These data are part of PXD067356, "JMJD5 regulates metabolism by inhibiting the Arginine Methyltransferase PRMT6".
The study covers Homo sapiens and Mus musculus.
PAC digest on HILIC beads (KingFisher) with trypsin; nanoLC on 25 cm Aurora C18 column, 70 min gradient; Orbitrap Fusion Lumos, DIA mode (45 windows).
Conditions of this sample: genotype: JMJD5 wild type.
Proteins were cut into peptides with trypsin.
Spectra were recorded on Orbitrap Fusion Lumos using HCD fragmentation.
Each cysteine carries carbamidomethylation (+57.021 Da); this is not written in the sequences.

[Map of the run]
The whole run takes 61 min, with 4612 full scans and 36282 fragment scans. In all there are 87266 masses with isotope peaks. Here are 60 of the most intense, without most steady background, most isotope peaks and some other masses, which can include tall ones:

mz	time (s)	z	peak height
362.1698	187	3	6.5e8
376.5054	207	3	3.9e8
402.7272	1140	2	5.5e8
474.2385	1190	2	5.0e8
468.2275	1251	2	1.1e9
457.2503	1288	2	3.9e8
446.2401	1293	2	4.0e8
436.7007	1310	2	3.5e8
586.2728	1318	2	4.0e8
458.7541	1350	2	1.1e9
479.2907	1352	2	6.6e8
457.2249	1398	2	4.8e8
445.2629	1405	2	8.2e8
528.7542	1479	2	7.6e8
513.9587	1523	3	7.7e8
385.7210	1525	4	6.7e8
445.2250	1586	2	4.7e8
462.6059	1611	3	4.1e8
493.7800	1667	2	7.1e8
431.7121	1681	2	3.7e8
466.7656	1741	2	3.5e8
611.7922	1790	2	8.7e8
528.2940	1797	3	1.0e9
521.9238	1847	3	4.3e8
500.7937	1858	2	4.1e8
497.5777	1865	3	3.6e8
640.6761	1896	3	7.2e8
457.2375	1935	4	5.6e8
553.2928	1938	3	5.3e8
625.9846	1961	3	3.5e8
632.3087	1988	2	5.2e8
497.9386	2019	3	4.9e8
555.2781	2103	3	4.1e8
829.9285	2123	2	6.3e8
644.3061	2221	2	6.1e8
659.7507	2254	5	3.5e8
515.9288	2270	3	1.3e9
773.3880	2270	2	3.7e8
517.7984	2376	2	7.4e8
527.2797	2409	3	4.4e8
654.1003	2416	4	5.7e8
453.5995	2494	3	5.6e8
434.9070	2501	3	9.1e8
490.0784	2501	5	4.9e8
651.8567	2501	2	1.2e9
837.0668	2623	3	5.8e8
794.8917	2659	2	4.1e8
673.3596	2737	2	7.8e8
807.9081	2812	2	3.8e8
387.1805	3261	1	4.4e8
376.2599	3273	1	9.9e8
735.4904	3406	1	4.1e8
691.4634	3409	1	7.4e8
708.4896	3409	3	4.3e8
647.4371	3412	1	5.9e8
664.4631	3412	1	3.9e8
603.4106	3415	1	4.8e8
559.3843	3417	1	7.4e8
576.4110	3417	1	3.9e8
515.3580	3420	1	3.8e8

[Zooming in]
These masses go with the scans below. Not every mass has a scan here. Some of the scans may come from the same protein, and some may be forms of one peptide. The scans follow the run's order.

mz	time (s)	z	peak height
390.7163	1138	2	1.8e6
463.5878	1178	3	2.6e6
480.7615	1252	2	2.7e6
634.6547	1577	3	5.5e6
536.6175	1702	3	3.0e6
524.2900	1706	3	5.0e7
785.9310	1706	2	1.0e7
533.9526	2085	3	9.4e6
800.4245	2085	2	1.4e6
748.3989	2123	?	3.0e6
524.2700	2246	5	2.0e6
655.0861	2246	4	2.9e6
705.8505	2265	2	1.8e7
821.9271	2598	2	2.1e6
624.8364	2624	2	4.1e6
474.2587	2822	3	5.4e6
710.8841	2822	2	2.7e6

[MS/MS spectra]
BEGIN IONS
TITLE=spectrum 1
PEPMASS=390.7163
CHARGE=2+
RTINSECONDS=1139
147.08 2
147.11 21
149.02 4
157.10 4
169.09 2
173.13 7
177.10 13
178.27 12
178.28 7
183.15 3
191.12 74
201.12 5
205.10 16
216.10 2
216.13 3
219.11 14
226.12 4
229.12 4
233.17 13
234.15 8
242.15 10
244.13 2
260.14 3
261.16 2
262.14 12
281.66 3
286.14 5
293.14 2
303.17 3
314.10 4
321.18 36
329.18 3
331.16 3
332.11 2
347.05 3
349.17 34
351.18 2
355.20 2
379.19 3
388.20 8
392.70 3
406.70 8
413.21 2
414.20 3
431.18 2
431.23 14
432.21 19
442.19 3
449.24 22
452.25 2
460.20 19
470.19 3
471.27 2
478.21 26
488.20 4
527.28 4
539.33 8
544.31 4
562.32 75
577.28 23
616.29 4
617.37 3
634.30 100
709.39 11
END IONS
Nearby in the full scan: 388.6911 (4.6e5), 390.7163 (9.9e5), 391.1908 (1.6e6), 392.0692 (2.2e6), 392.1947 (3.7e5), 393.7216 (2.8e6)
Leading candidate: AFIQSSK
Probability: 0.99
Source protein: Zinc finger protein 623 (ZNF623, O75123) (or a close relative)
Peak labels: 562.32: y(5), 191.12: a(2), 321.18: y(3), 449.24: y(4), 147.11: y(1), 432.21: y(4)-NH3, 431.23: y(4)-H2O, 219.11: b(2), 233.17: internal FI-CO, 709.39: y(6), 242.15: internal IQ, 234.15: y(2), 544.31: y(5)-H2O, 329.18: internal IQS, 216.13: y(2)-H2O, 303.17: y(3)-H2O, 281.66: y(5)²⁺, 355.20: y(6)²⁺, 261.16: internal FI, 216.10: internal QS
Probable second peptide in the scan: FGVESDK (2+), giving 205.10: b(2), 262.14: y(2), 349.17: y(3), 478.21: y(4), 577.28: y(5), 634.30: y(6)

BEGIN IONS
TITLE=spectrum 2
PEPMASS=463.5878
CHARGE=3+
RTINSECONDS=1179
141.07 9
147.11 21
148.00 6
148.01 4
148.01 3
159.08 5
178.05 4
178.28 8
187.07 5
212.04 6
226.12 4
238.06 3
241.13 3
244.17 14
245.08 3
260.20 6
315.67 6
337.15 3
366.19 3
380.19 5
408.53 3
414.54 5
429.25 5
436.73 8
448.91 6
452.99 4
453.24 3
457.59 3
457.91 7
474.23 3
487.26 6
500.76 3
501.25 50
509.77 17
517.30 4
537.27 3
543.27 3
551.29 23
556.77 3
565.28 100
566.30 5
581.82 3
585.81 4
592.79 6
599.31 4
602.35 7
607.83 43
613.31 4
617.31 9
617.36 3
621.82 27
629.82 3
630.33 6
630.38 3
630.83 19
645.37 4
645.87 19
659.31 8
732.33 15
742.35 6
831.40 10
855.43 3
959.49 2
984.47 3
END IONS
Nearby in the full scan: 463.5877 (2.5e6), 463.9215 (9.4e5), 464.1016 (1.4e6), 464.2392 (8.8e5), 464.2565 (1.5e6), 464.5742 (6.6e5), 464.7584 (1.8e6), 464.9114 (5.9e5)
Leading candidate: TRSEREIEQLK
Probability: 0.99
Source protein: TRIO and F-actin-binding protein (TRIOBP, Q9H2D6)
Peak labels: 565.28: b(9)²⁺, 501.25: b(8)²⁺, 621.82: b(10)²⁺, 147.11: y(1), 436.73: b(7)²⁺, 457.91: p-NH3³⁺, 260.20: y(2), 315.67: b(5)²⁺, 630.33: b(5), 742.35: b(6)-NH3, 380.19: b(6)²⁺, 566.30: y(9)²⁺, 613.31: b(5)-NH3, 517.30: y(4), 241.13: b(2)-NH3, 556.77: b(9)-NH3²⁺, 630.38: y(5), 984.47: b(8)-NH3, 855.43: b(7)-NH3, 474.23: b(4), 457.59: p-H2O³⁺

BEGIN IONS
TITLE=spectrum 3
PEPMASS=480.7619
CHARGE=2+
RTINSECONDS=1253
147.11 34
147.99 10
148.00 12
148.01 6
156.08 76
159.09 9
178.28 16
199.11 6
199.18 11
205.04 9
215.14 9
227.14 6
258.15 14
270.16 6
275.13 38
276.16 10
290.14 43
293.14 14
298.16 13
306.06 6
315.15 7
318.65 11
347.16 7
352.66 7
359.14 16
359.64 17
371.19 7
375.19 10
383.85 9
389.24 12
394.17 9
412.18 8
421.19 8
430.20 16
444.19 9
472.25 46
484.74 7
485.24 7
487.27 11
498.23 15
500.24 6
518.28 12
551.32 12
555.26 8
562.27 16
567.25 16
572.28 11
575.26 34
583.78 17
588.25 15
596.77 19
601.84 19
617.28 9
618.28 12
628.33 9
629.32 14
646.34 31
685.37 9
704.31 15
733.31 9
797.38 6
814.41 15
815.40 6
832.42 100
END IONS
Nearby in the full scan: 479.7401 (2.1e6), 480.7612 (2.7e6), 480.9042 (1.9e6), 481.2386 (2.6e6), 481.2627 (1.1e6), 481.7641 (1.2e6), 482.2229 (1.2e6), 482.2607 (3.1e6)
Leading candidate: KWQELEK
Probability: 0.99
Source protein: TRIO and F-actin-binding protein (TRIOBP, Q9H2D6)
Peak labels: 832.42: y(6), 472.25: p-NH3²⁺, 147.11: y(1), 646.34: y(5), 814.41: b(6), 629.32: y(5)-NH3, 258.15: y(2)-H2O, 298.16: b(2)-NH3, 518.28: y(4), 389.24: y(3), 572.28: b(4), 276.16: y(2), 685.37: b(5), 159.09: imm(W), 444.19: internal WQE, 628.33: y(5)-H2O, 555.26: b(4)-NH3, 371.19: internal QEL, 797.38: b(6)-NH3, 815.40: y(6)-NH3, 500.24: internal QELE

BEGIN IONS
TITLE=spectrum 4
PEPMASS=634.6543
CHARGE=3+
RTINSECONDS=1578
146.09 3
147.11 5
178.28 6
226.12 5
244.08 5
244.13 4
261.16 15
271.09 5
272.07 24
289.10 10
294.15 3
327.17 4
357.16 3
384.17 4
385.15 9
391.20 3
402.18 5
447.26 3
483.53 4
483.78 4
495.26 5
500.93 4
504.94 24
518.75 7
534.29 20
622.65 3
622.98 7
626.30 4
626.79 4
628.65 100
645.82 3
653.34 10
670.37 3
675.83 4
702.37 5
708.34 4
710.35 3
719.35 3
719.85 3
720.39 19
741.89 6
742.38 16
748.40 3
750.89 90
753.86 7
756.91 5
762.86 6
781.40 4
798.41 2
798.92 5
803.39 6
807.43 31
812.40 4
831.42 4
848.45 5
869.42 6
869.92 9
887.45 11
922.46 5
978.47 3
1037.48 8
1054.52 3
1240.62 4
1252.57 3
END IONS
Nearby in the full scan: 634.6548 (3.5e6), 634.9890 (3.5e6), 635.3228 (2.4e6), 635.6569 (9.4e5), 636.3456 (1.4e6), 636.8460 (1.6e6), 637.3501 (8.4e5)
Leading candidate: QCLPLRGNDQSVSSVNK
Probability: 0.99
Source protein: Zinc finger MYM-type protein 1 (ZMYM1, Q5SVZ6)
Peak labels: 628.65: p-H2O³⁺, 750.89: y(14)²⁺, 807.43: y(15)²⁺, 272.07: b(2)-NH3, 534.29: y(5), 720.39: y(7), 742.38: y(14)-NH3²⁺, 261.16: y(2), 887.45: y(16)²⁺, 653.34: internal PLRGND, 289.10: b(2), 385.15: b(3)-NH3, 869.92: b(16)-NH3²⁺, 1037.48: b(9)-NH3, 518.75: b(9)-H2O²⁺, 741.89: y(14)-H2O²⁺, 762.86: b(14)-H2O²⁺, 869.42: b(16)-H2O²⁺, 702.37: y(13)²⁺, 848.45: y(8), 402.18: b(3), 147.11: y(1), 798.92: y(15)-NH3²⁺, 922.46: b(8)-NH3, 271.09: b(2)-H2O, 675.83: b(12)-H2O²⁺, 626.79: b(11)-NH3²⁺, 831.42: y(8)-NH3, 244.13: y(2)-NH3, 626.30: b(11)-H2O²⁺, 812.40: b(15)-H2O²⁺, 384.17: b(3)-H2O, 500.93: y(14)³⁺, 447.26: y(4), 645.82: y(12)²⁺, 719.85: b(13)-H2O²⁺ M+1, 719.35: b(13)-H2O²⁺, 1252.57: b(11)-NH3, 1054.52: b(9)

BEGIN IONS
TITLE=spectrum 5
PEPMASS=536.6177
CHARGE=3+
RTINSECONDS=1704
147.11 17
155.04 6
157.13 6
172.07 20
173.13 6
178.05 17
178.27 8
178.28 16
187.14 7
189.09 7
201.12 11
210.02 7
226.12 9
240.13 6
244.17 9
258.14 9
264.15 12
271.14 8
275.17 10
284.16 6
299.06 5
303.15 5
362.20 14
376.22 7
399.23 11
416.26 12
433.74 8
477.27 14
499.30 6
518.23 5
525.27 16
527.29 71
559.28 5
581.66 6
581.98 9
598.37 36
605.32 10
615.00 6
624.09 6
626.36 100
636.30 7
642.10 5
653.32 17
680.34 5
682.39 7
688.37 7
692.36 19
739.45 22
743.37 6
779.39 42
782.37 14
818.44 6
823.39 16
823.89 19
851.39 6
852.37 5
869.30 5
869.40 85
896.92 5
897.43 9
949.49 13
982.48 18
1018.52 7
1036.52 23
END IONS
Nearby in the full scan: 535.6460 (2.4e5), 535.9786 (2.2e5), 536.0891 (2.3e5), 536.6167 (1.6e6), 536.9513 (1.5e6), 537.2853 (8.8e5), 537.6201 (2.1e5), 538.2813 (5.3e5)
Leading candidate: RELQVLSEQYSQK
Probability: 0.99
Source protein: TRIO and F-actin-binding protein (TRIOBP, Q9H2D6)
Peak labels: 626.36: b(5), 869.40: y(7), 527.29: b(4), 598.37: a(5), 739.45: b(6), 982.48: y(8), 147.11: y(1), 653.32: y(5), 525.27: y(4), 362.20: y(3), 782.37: y(6), 264.15: b(4)²⁺, 201.12: internal LS, 399.23: b(3), 275.17: y(2), 258.14: y(2)-NH3, 636.30: y(5)-NH3, 851.39: y(7)-H2O, 173.13: internal LS-CO, 499.30: a(4), 852.37: y(7)-NH3

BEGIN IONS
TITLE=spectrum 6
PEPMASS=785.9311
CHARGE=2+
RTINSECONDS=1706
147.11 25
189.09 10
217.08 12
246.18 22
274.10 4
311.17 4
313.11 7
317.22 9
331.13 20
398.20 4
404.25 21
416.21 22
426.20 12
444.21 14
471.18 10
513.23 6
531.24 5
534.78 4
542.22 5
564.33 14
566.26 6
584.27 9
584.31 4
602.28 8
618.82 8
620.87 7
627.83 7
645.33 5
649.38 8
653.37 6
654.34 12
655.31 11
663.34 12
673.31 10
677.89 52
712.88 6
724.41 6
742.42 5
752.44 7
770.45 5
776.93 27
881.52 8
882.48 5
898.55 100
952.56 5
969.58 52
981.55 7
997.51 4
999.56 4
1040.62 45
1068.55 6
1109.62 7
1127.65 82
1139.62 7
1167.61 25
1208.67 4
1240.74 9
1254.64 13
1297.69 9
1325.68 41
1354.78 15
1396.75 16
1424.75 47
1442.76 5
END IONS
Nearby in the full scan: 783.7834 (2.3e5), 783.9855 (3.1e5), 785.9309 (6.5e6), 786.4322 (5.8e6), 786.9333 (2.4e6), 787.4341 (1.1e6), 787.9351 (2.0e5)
Leading candidate: SEGGLSAAPARAVSAVK
Probability: 0.99
Source protein: AP-3 complex subunit sigma-2 (AP3S2, P59780) (or a close relative)
Peak labels: 898.55: y(9), 1127.65: y(12), 969.58: y(10), 677.89: y(15)²⁺, 1424.75: b(16), 1040.62: y(11), 1325.68: b(15), 776.93: p-H2O²⁺, 147.11: y(1), 1167.61: b(13), 246.18: y(2), 416.21: a(5), 404.25: y(4), 331.13: b(4), 1396.75: a(16), 1354.78: y(15), 564.33: y(12)²⁺, 444.21: b(5), 1254.64: b(14), 426.20: b(5)-H2O, 654.34: b(15)-H2O²⁺, 217.08: b(2), 663.34: b(15)²⁺, 655.31: b(8)-H2O, 189.09: a(2), 673.31: b(8), 584.27: b(7)-H2O, 1240.74: y(13), 317.22: y(3), 1297.69: a(15), 649.38: y(14)²⁺, 618.82: b(14)-H2O²⁺, 602.28: b(7), 881.52: y(9)-NH3, 620.87: y(13)²⁺, 1139.62: a(13), 313.11: b(4)-H2O, 627.83: b(14)²⁺, 513.23: b(6)-H2O, 1068.55: b(12), 712.88: b(16)²⁺, 742.42: y(16)²⁺, 531.24: b(6), 952.56: y(10)-NH3, 534.78: b(12)²⁺, 311.17: internal AAPA, 274.10: b(3), 997.51: b(11), 584.31: b(13)²⁺

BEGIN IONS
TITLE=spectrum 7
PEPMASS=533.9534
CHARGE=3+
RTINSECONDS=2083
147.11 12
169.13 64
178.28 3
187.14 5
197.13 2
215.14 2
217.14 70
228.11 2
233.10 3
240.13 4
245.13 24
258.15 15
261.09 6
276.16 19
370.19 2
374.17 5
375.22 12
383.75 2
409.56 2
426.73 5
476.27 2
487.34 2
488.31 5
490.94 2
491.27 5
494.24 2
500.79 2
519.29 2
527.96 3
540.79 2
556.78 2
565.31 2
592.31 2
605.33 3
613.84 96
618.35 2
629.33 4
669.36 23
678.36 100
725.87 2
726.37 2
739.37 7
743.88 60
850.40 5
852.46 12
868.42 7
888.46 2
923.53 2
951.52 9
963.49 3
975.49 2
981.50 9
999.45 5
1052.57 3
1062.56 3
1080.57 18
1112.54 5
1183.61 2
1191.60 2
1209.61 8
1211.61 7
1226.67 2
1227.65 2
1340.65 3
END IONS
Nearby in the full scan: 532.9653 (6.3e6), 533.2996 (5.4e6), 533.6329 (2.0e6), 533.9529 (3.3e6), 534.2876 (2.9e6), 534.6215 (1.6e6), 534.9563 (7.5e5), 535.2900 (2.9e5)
Leading candidate: LMEPERLNEIVEK
Probability: 0.99
Source protein: Zinc finger MYM-type protein 1 (ZMYM1, Q5SVZ6)
Peak labels: 678.36: y(11)²⁺, 613.84: y(10)²⁺, 217.14: a(2), 743.88: y(12)²⁺, 245.13: b(2), 669.36: y(11)-H2O²⁺, 276.16: y(2), 258.15: y(2)-H2O, 147.11: y(1), 375.22: y(3), 739.37: internal PERLNE, 261.09: internal ME, 374.17: b(3), 1112.54: b(9), 488.31: y(4), 233.10: internal ME-CO, 605.33: y(10)-NH3²⁺, 500.79: y(8)²⁺, 1226.67: y(10), 409.56: y(10)³⁺, 556.78: b(9)²⁺, 565.31: y(9)²⁺

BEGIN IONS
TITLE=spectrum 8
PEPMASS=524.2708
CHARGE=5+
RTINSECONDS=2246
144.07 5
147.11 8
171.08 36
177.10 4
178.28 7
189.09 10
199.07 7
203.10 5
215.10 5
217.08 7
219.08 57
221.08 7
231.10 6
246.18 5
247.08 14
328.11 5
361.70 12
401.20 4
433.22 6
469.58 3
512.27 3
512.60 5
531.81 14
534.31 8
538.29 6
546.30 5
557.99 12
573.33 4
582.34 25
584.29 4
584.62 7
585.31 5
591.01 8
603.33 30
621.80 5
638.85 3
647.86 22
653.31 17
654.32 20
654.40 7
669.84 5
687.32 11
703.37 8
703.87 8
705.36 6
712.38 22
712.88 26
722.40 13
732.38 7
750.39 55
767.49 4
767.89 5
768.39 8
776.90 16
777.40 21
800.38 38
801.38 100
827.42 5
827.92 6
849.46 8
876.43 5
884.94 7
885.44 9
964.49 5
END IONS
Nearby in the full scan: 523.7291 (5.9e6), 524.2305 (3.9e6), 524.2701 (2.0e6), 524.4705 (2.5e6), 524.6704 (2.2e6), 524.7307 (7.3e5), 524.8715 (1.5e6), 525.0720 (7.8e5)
Leading candidate: ERFLGFVDTEEMTGTHLHRTIK
Probability: 0.99
Source protein: Zinc finger MYM-type protein 1 (ZMYM1, Q5SVZ6)
Peak labels: 750.39: b(6), 603.33: b(5), 712.88: y(12)²⁺ M+1, 582.34: y(10)²⁺, 712.38: y(12)²⁺, 647.86: y(11)²⁺, 777.40: y(13)²⁺ M+1, 653.31: b(11)-H2O²⁺, 776.90: y(13)²⁺, 531.81: y(9)²⁺, 722.40: a(6), 885.44: y(15)²⁺ M+1, 147.11: y(1), 703.87: y(12)-H2O²⁺ M+1, 849.46: b(7), 703.37: y(12)-H2O²⁺, 768.39: y(13)-H2O²⁺ M+1, 654.40: y(5), 884.94: y(15)²⁺, 732.38: b(6)-H2O, 827.92: y(14)²⁺ M+1, 433.22: b(3), 827.42: y(14)²⁺, 767.89: y(13)-H2O²⁺, 964.49: b(8), 585.31: b(5)-H2O, 546.30: b(4), 573.33: y(10)-H2O²⁺, 767.49: y(6), 638.85: y(11)-H2O²⁺

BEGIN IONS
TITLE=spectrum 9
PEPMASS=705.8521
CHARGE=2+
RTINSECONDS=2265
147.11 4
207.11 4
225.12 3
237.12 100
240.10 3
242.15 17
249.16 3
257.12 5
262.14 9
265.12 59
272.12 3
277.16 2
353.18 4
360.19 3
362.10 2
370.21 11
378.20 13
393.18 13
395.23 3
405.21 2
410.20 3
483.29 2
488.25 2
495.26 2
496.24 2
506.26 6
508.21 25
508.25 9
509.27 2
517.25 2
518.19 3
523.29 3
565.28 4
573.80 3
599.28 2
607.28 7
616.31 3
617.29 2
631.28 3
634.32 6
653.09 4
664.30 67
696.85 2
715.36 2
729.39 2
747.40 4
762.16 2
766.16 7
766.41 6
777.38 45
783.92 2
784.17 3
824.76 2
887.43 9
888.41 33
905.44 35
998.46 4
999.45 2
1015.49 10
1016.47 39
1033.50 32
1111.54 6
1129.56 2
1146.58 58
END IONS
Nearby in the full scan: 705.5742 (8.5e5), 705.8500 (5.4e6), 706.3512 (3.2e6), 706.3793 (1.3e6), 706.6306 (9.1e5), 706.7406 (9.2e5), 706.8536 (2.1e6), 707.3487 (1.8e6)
Leading candidate: TYLQQIGVDMDK
Probability: 0.99
Source protein: Zinc finger MYM-type protein 1 (ZMYM1, Q5SVZ6)
Peak labels: 237.12: a(2), 664.30: y(6), 265.12: b(2), 1146.58: y(10), 777.38: y(7), 1016.47: y(9)-NH3, 905.44: y(8), 888.41: y(8)-NH3, 1033.50: y(9), 508.21: y(4), 242.15: internal LQ, 393.18: y(3), 378.20: b(3), 370.21: internal LQQ, 1015.49: y(9)-H2O, 887.43: y(8)-H2O, 508.25: y(9)-H2O²⁺, 262.14: y(2), 607.28: y(5), 634.32: b(5), 506.26: b(4), 257.12: internal QQ, 147.11: y(1), 565.28: y(10)-NH3²⁺, 747.40: b(6), 573.80: y(10)²⁺, 272.12: internal GVD, 249.16: internal YL-CO, 360.19: b(3)-H2O, 616.31: b(5)-H2O, 517.25: y(9)²⁺, 488.25: b(4)-H2O, 617.29: b(5)-NH3, 729.39: b(6)-H2O, 405.21: internal YLQ, 1129.56: y(10)-NH3, 483.29: internal LQQI, 362.10: internal DMD, 696.85: p-H2O²⁺, 277.16: internal YL

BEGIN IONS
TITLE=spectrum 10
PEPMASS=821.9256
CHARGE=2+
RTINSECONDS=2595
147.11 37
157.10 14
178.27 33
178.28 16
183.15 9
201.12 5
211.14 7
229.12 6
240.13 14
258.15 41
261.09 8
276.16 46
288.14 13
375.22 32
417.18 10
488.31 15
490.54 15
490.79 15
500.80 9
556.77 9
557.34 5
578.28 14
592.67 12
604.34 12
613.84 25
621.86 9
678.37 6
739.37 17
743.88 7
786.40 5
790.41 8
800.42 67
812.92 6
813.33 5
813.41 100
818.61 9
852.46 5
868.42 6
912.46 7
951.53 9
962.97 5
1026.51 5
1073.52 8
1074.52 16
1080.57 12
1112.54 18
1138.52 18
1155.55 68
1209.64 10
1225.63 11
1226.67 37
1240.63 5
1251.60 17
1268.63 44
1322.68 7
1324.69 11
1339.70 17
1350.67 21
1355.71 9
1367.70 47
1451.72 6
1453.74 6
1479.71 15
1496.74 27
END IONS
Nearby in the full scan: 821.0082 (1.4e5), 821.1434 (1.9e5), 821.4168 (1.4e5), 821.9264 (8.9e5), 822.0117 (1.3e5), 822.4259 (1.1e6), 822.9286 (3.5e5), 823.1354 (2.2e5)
Against scan 7, this peptide measures about 43.00 Da heavier. Shared peaks include that scan's y(1), y(2), y(3), y(4), y(8)²⁺, y(10), y(10)²⁺ and y(12)²⁺. Moved by the same mass, divided by the ion's charge: scan 7's b(2) to 288.14, b(3) to 417.18, b(9) to 1155.55, b(9)²⁺ to 578.28.
Leading candidate: (+43.01)-LMEPERLNEIVEK
Probability: 0.85
Source protein: Zinc finger MYM-type protein 1 (ZMYM1, Q5SVZ6)
Peak labels: 813.41: p-NH3²⁺, 1155.55: b(9), 1367.70: b(11), 276.16: y(2), 1268.63: b(10), 258.15: y(2)-H2O, 1226.67: y(10), 147.11: y(1), 375.22: y(3), 1496.74: b(12), 613.84: y(10)²⁺, 1350.67: b(11)-NH3, 1138.52: b(9)-NH3, 1251.60: b(10)-NH3, 739.37: internal PERLNE, 1339.70: a(11), 488.31: y(4), 1479.71: b(12)-NH3, 157.10: b(1), 578.28: b(9)²⁺, 288.14: b(2), 417.18: b(3), 1209.64: y(10)-NH3, 500.80: y(8)²⁺, 1355.71: y(11), 261.09: internal ME, 743.88: y(12)²⁺, 912.46: b(7), 812.92: p-H2O²⁺, 229.12: internal VE, 201.12: internal VE-CO, 1026.51: b(8), 1240.63: a(10)

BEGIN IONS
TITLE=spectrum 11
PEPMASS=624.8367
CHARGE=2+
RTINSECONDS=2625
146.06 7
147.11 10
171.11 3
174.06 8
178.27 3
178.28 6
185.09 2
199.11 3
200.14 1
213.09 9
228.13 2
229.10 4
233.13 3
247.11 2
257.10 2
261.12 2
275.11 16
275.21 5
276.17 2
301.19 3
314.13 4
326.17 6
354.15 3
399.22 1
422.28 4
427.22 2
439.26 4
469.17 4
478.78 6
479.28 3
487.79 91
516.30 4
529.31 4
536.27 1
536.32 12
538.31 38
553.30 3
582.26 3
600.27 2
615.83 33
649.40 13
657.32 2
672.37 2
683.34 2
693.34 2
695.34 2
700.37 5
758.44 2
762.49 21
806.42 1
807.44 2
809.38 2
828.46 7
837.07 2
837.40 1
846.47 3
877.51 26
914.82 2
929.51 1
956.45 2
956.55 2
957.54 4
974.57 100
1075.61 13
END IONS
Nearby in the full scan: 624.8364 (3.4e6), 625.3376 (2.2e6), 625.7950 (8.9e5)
Leading candidate: (+42.01)-MTPDLLNFKK
Probability: 0.99
Source protein: a variant or close relative of TRIO and F-actin-binding protein (TRIOBP, Q9H2D6)
Peak labels: 974.57: y(8), 487.79: y(8)²⁺, 538.31: y(9)²⁺, 615.83: p-H2O²⁺, 877.51: y(7), 762.49: y(6), 275.11: b(2), 649.40: y(5), 1075.61: y(9), 536.32: y(4), 147.11: y(1), 213.09: internal PD, 174.06: b(1), 146.06: a(1), 326.17: internal PDL, 478.78: y(8)-H2O²⁺, 700.37: internal PDLLNF, 275.21: y(2), 439.26: y(7)²⁺, 529.31: y(9)-H2O²⁺, 469.17: b(4)-H2O, 422.28: y(3), 314.13: internal TPD, 957.54: y(8)-NH3, 553.30: internal PDLLN, 354.15: b(3)-H2O, 479.28: y(8)-NH3²⁺, 199.11: internal TP, 171.11: internal TP-CO, 582.26: b(5)-H2O, 956.55: y(8)-H2O, 257.10: b(2)-H2O, 427.22: internal TPDL, 276.17: internal FK, 809.38: b(7)-H2O, 228.13: internal LN, 956.45: b(8)-H2O, 695.34: b(6)-H2O, 185.09: internal PD-CO, 600.27: b(5), 247.11: a(2), 200.14: internal LN-CO

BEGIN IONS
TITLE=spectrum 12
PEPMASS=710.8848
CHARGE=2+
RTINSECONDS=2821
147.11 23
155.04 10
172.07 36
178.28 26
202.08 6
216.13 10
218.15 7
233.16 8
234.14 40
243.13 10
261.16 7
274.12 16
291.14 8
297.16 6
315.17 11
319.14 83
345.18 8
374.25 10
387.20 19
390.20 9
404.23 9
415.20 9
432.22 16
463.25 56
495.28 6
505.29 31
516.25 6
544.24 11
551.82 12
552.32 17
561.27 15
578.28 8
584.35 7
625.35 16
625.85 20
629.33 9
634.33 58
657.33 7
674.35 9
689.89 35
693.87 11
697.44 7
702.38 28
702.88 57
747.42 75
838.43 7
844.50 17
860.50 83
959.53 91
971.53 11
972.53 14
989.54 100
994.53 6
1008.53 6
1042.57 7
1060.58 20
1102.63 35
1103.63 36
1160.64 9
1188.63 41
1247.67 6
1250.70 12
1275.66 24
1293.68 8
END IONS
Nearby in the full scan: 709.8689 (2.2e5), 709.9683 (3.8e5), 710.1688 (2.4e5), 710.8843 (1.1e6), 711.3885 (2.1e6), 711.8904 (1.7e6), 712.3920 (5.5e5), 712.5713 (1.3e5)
Leading candidate: GNFLELLEMRAK
Probability: 0.99
Source protein: Zinc finger MYM-type protein 1 (ZMYM1, Q5SVZ6)
Peak labels: 989.54: y(8), 860.50: y(7), 319.14: b(3), 747.42: y(6), 634.33: y(5), 172.07: b(2), 1103.63: y(9) M+1, 1102.63: y(9), 505.29: y(4), 147.11: y(1), 625.85: y(10)²⁺ M+1, 625.35: y(10)²⁺, 432.22: b(4), 561.27: b(5), 551.82: y(9)²⁺, 544.24: b(5)-NH3, 971.53: y(8)-H2O, 243.13: internal LE, 374.25: y(3), 155.04: b(2)-NH3, 390.20: internal FLE, 404.23: a(4), 415.20: b(4)-NH3, 674.35: b(6), 291.14: a(3), 233.16: internal FL-CO, 657.33: b(6)-NH3, 261.16: internal FL, 218.15: y(2), 495.28: y(8)²⁺

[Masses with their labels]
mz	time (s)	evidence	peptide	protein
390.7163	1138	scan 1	AFIQSSK	ZNF623 (or a close relative)
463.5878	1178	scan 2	TRSEREIEQLK	TRIOBP
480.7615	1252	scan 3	KWQELEK	TRIOBP
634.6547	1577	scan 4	QCLPLRGNDQSVSSVNK	ZMYM1
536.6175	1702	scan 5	RELQVLSEQYSQK	TRIOBP
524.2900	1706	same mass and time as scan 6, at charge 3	SEGGLSAAPARAVSAVK	AP3S2 (or a close relative)
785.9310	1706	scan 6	SEGGLSAAPARAVSAVK	AP3S2 (or a close relative)
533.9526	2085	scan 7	LMEPERLNEIVEK	ZMYM1
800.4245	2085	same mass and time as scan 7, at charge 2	LMEPERLNEIVEK	ZMYM1
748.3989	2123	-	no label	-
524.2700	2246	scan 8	ERFLGFVDTEEMTGTHLHRTIK	ZMYM1
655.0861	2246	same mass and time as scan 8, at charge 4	ERFLGFVDTEEMTGTHLHRTIK	ZMYM1
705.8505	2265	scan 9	TYLQQIGVDMDK	ZMYM1
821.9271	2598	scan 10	(+43.01)-LMEPERLNEIVEK	ZMYM1
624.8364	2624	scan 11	(+42.01)-MTPDLLNFKK	a variant or close relative of TRIOBP
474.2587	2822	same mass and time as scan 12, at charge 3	GNFLELLEMRAK	ZMYM1
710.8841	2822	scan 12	GNFLELLEMRAK	ZMYM1

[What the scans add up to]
- Scans 2, 3, 5 and 11: 4 peptides of TRIO and F-actin-binding protein (TRIOBP, Q9H2D6) or of its close relatives.
- Scans 4, 7, 8, 9, 10 and 12: 5 peptides of Zinc finger MYM-type protein 1 (ZMYM1, Q5SVZ6). These scans cover residues 567-595, 677-710 and 1122-1134 of its 1142 residues.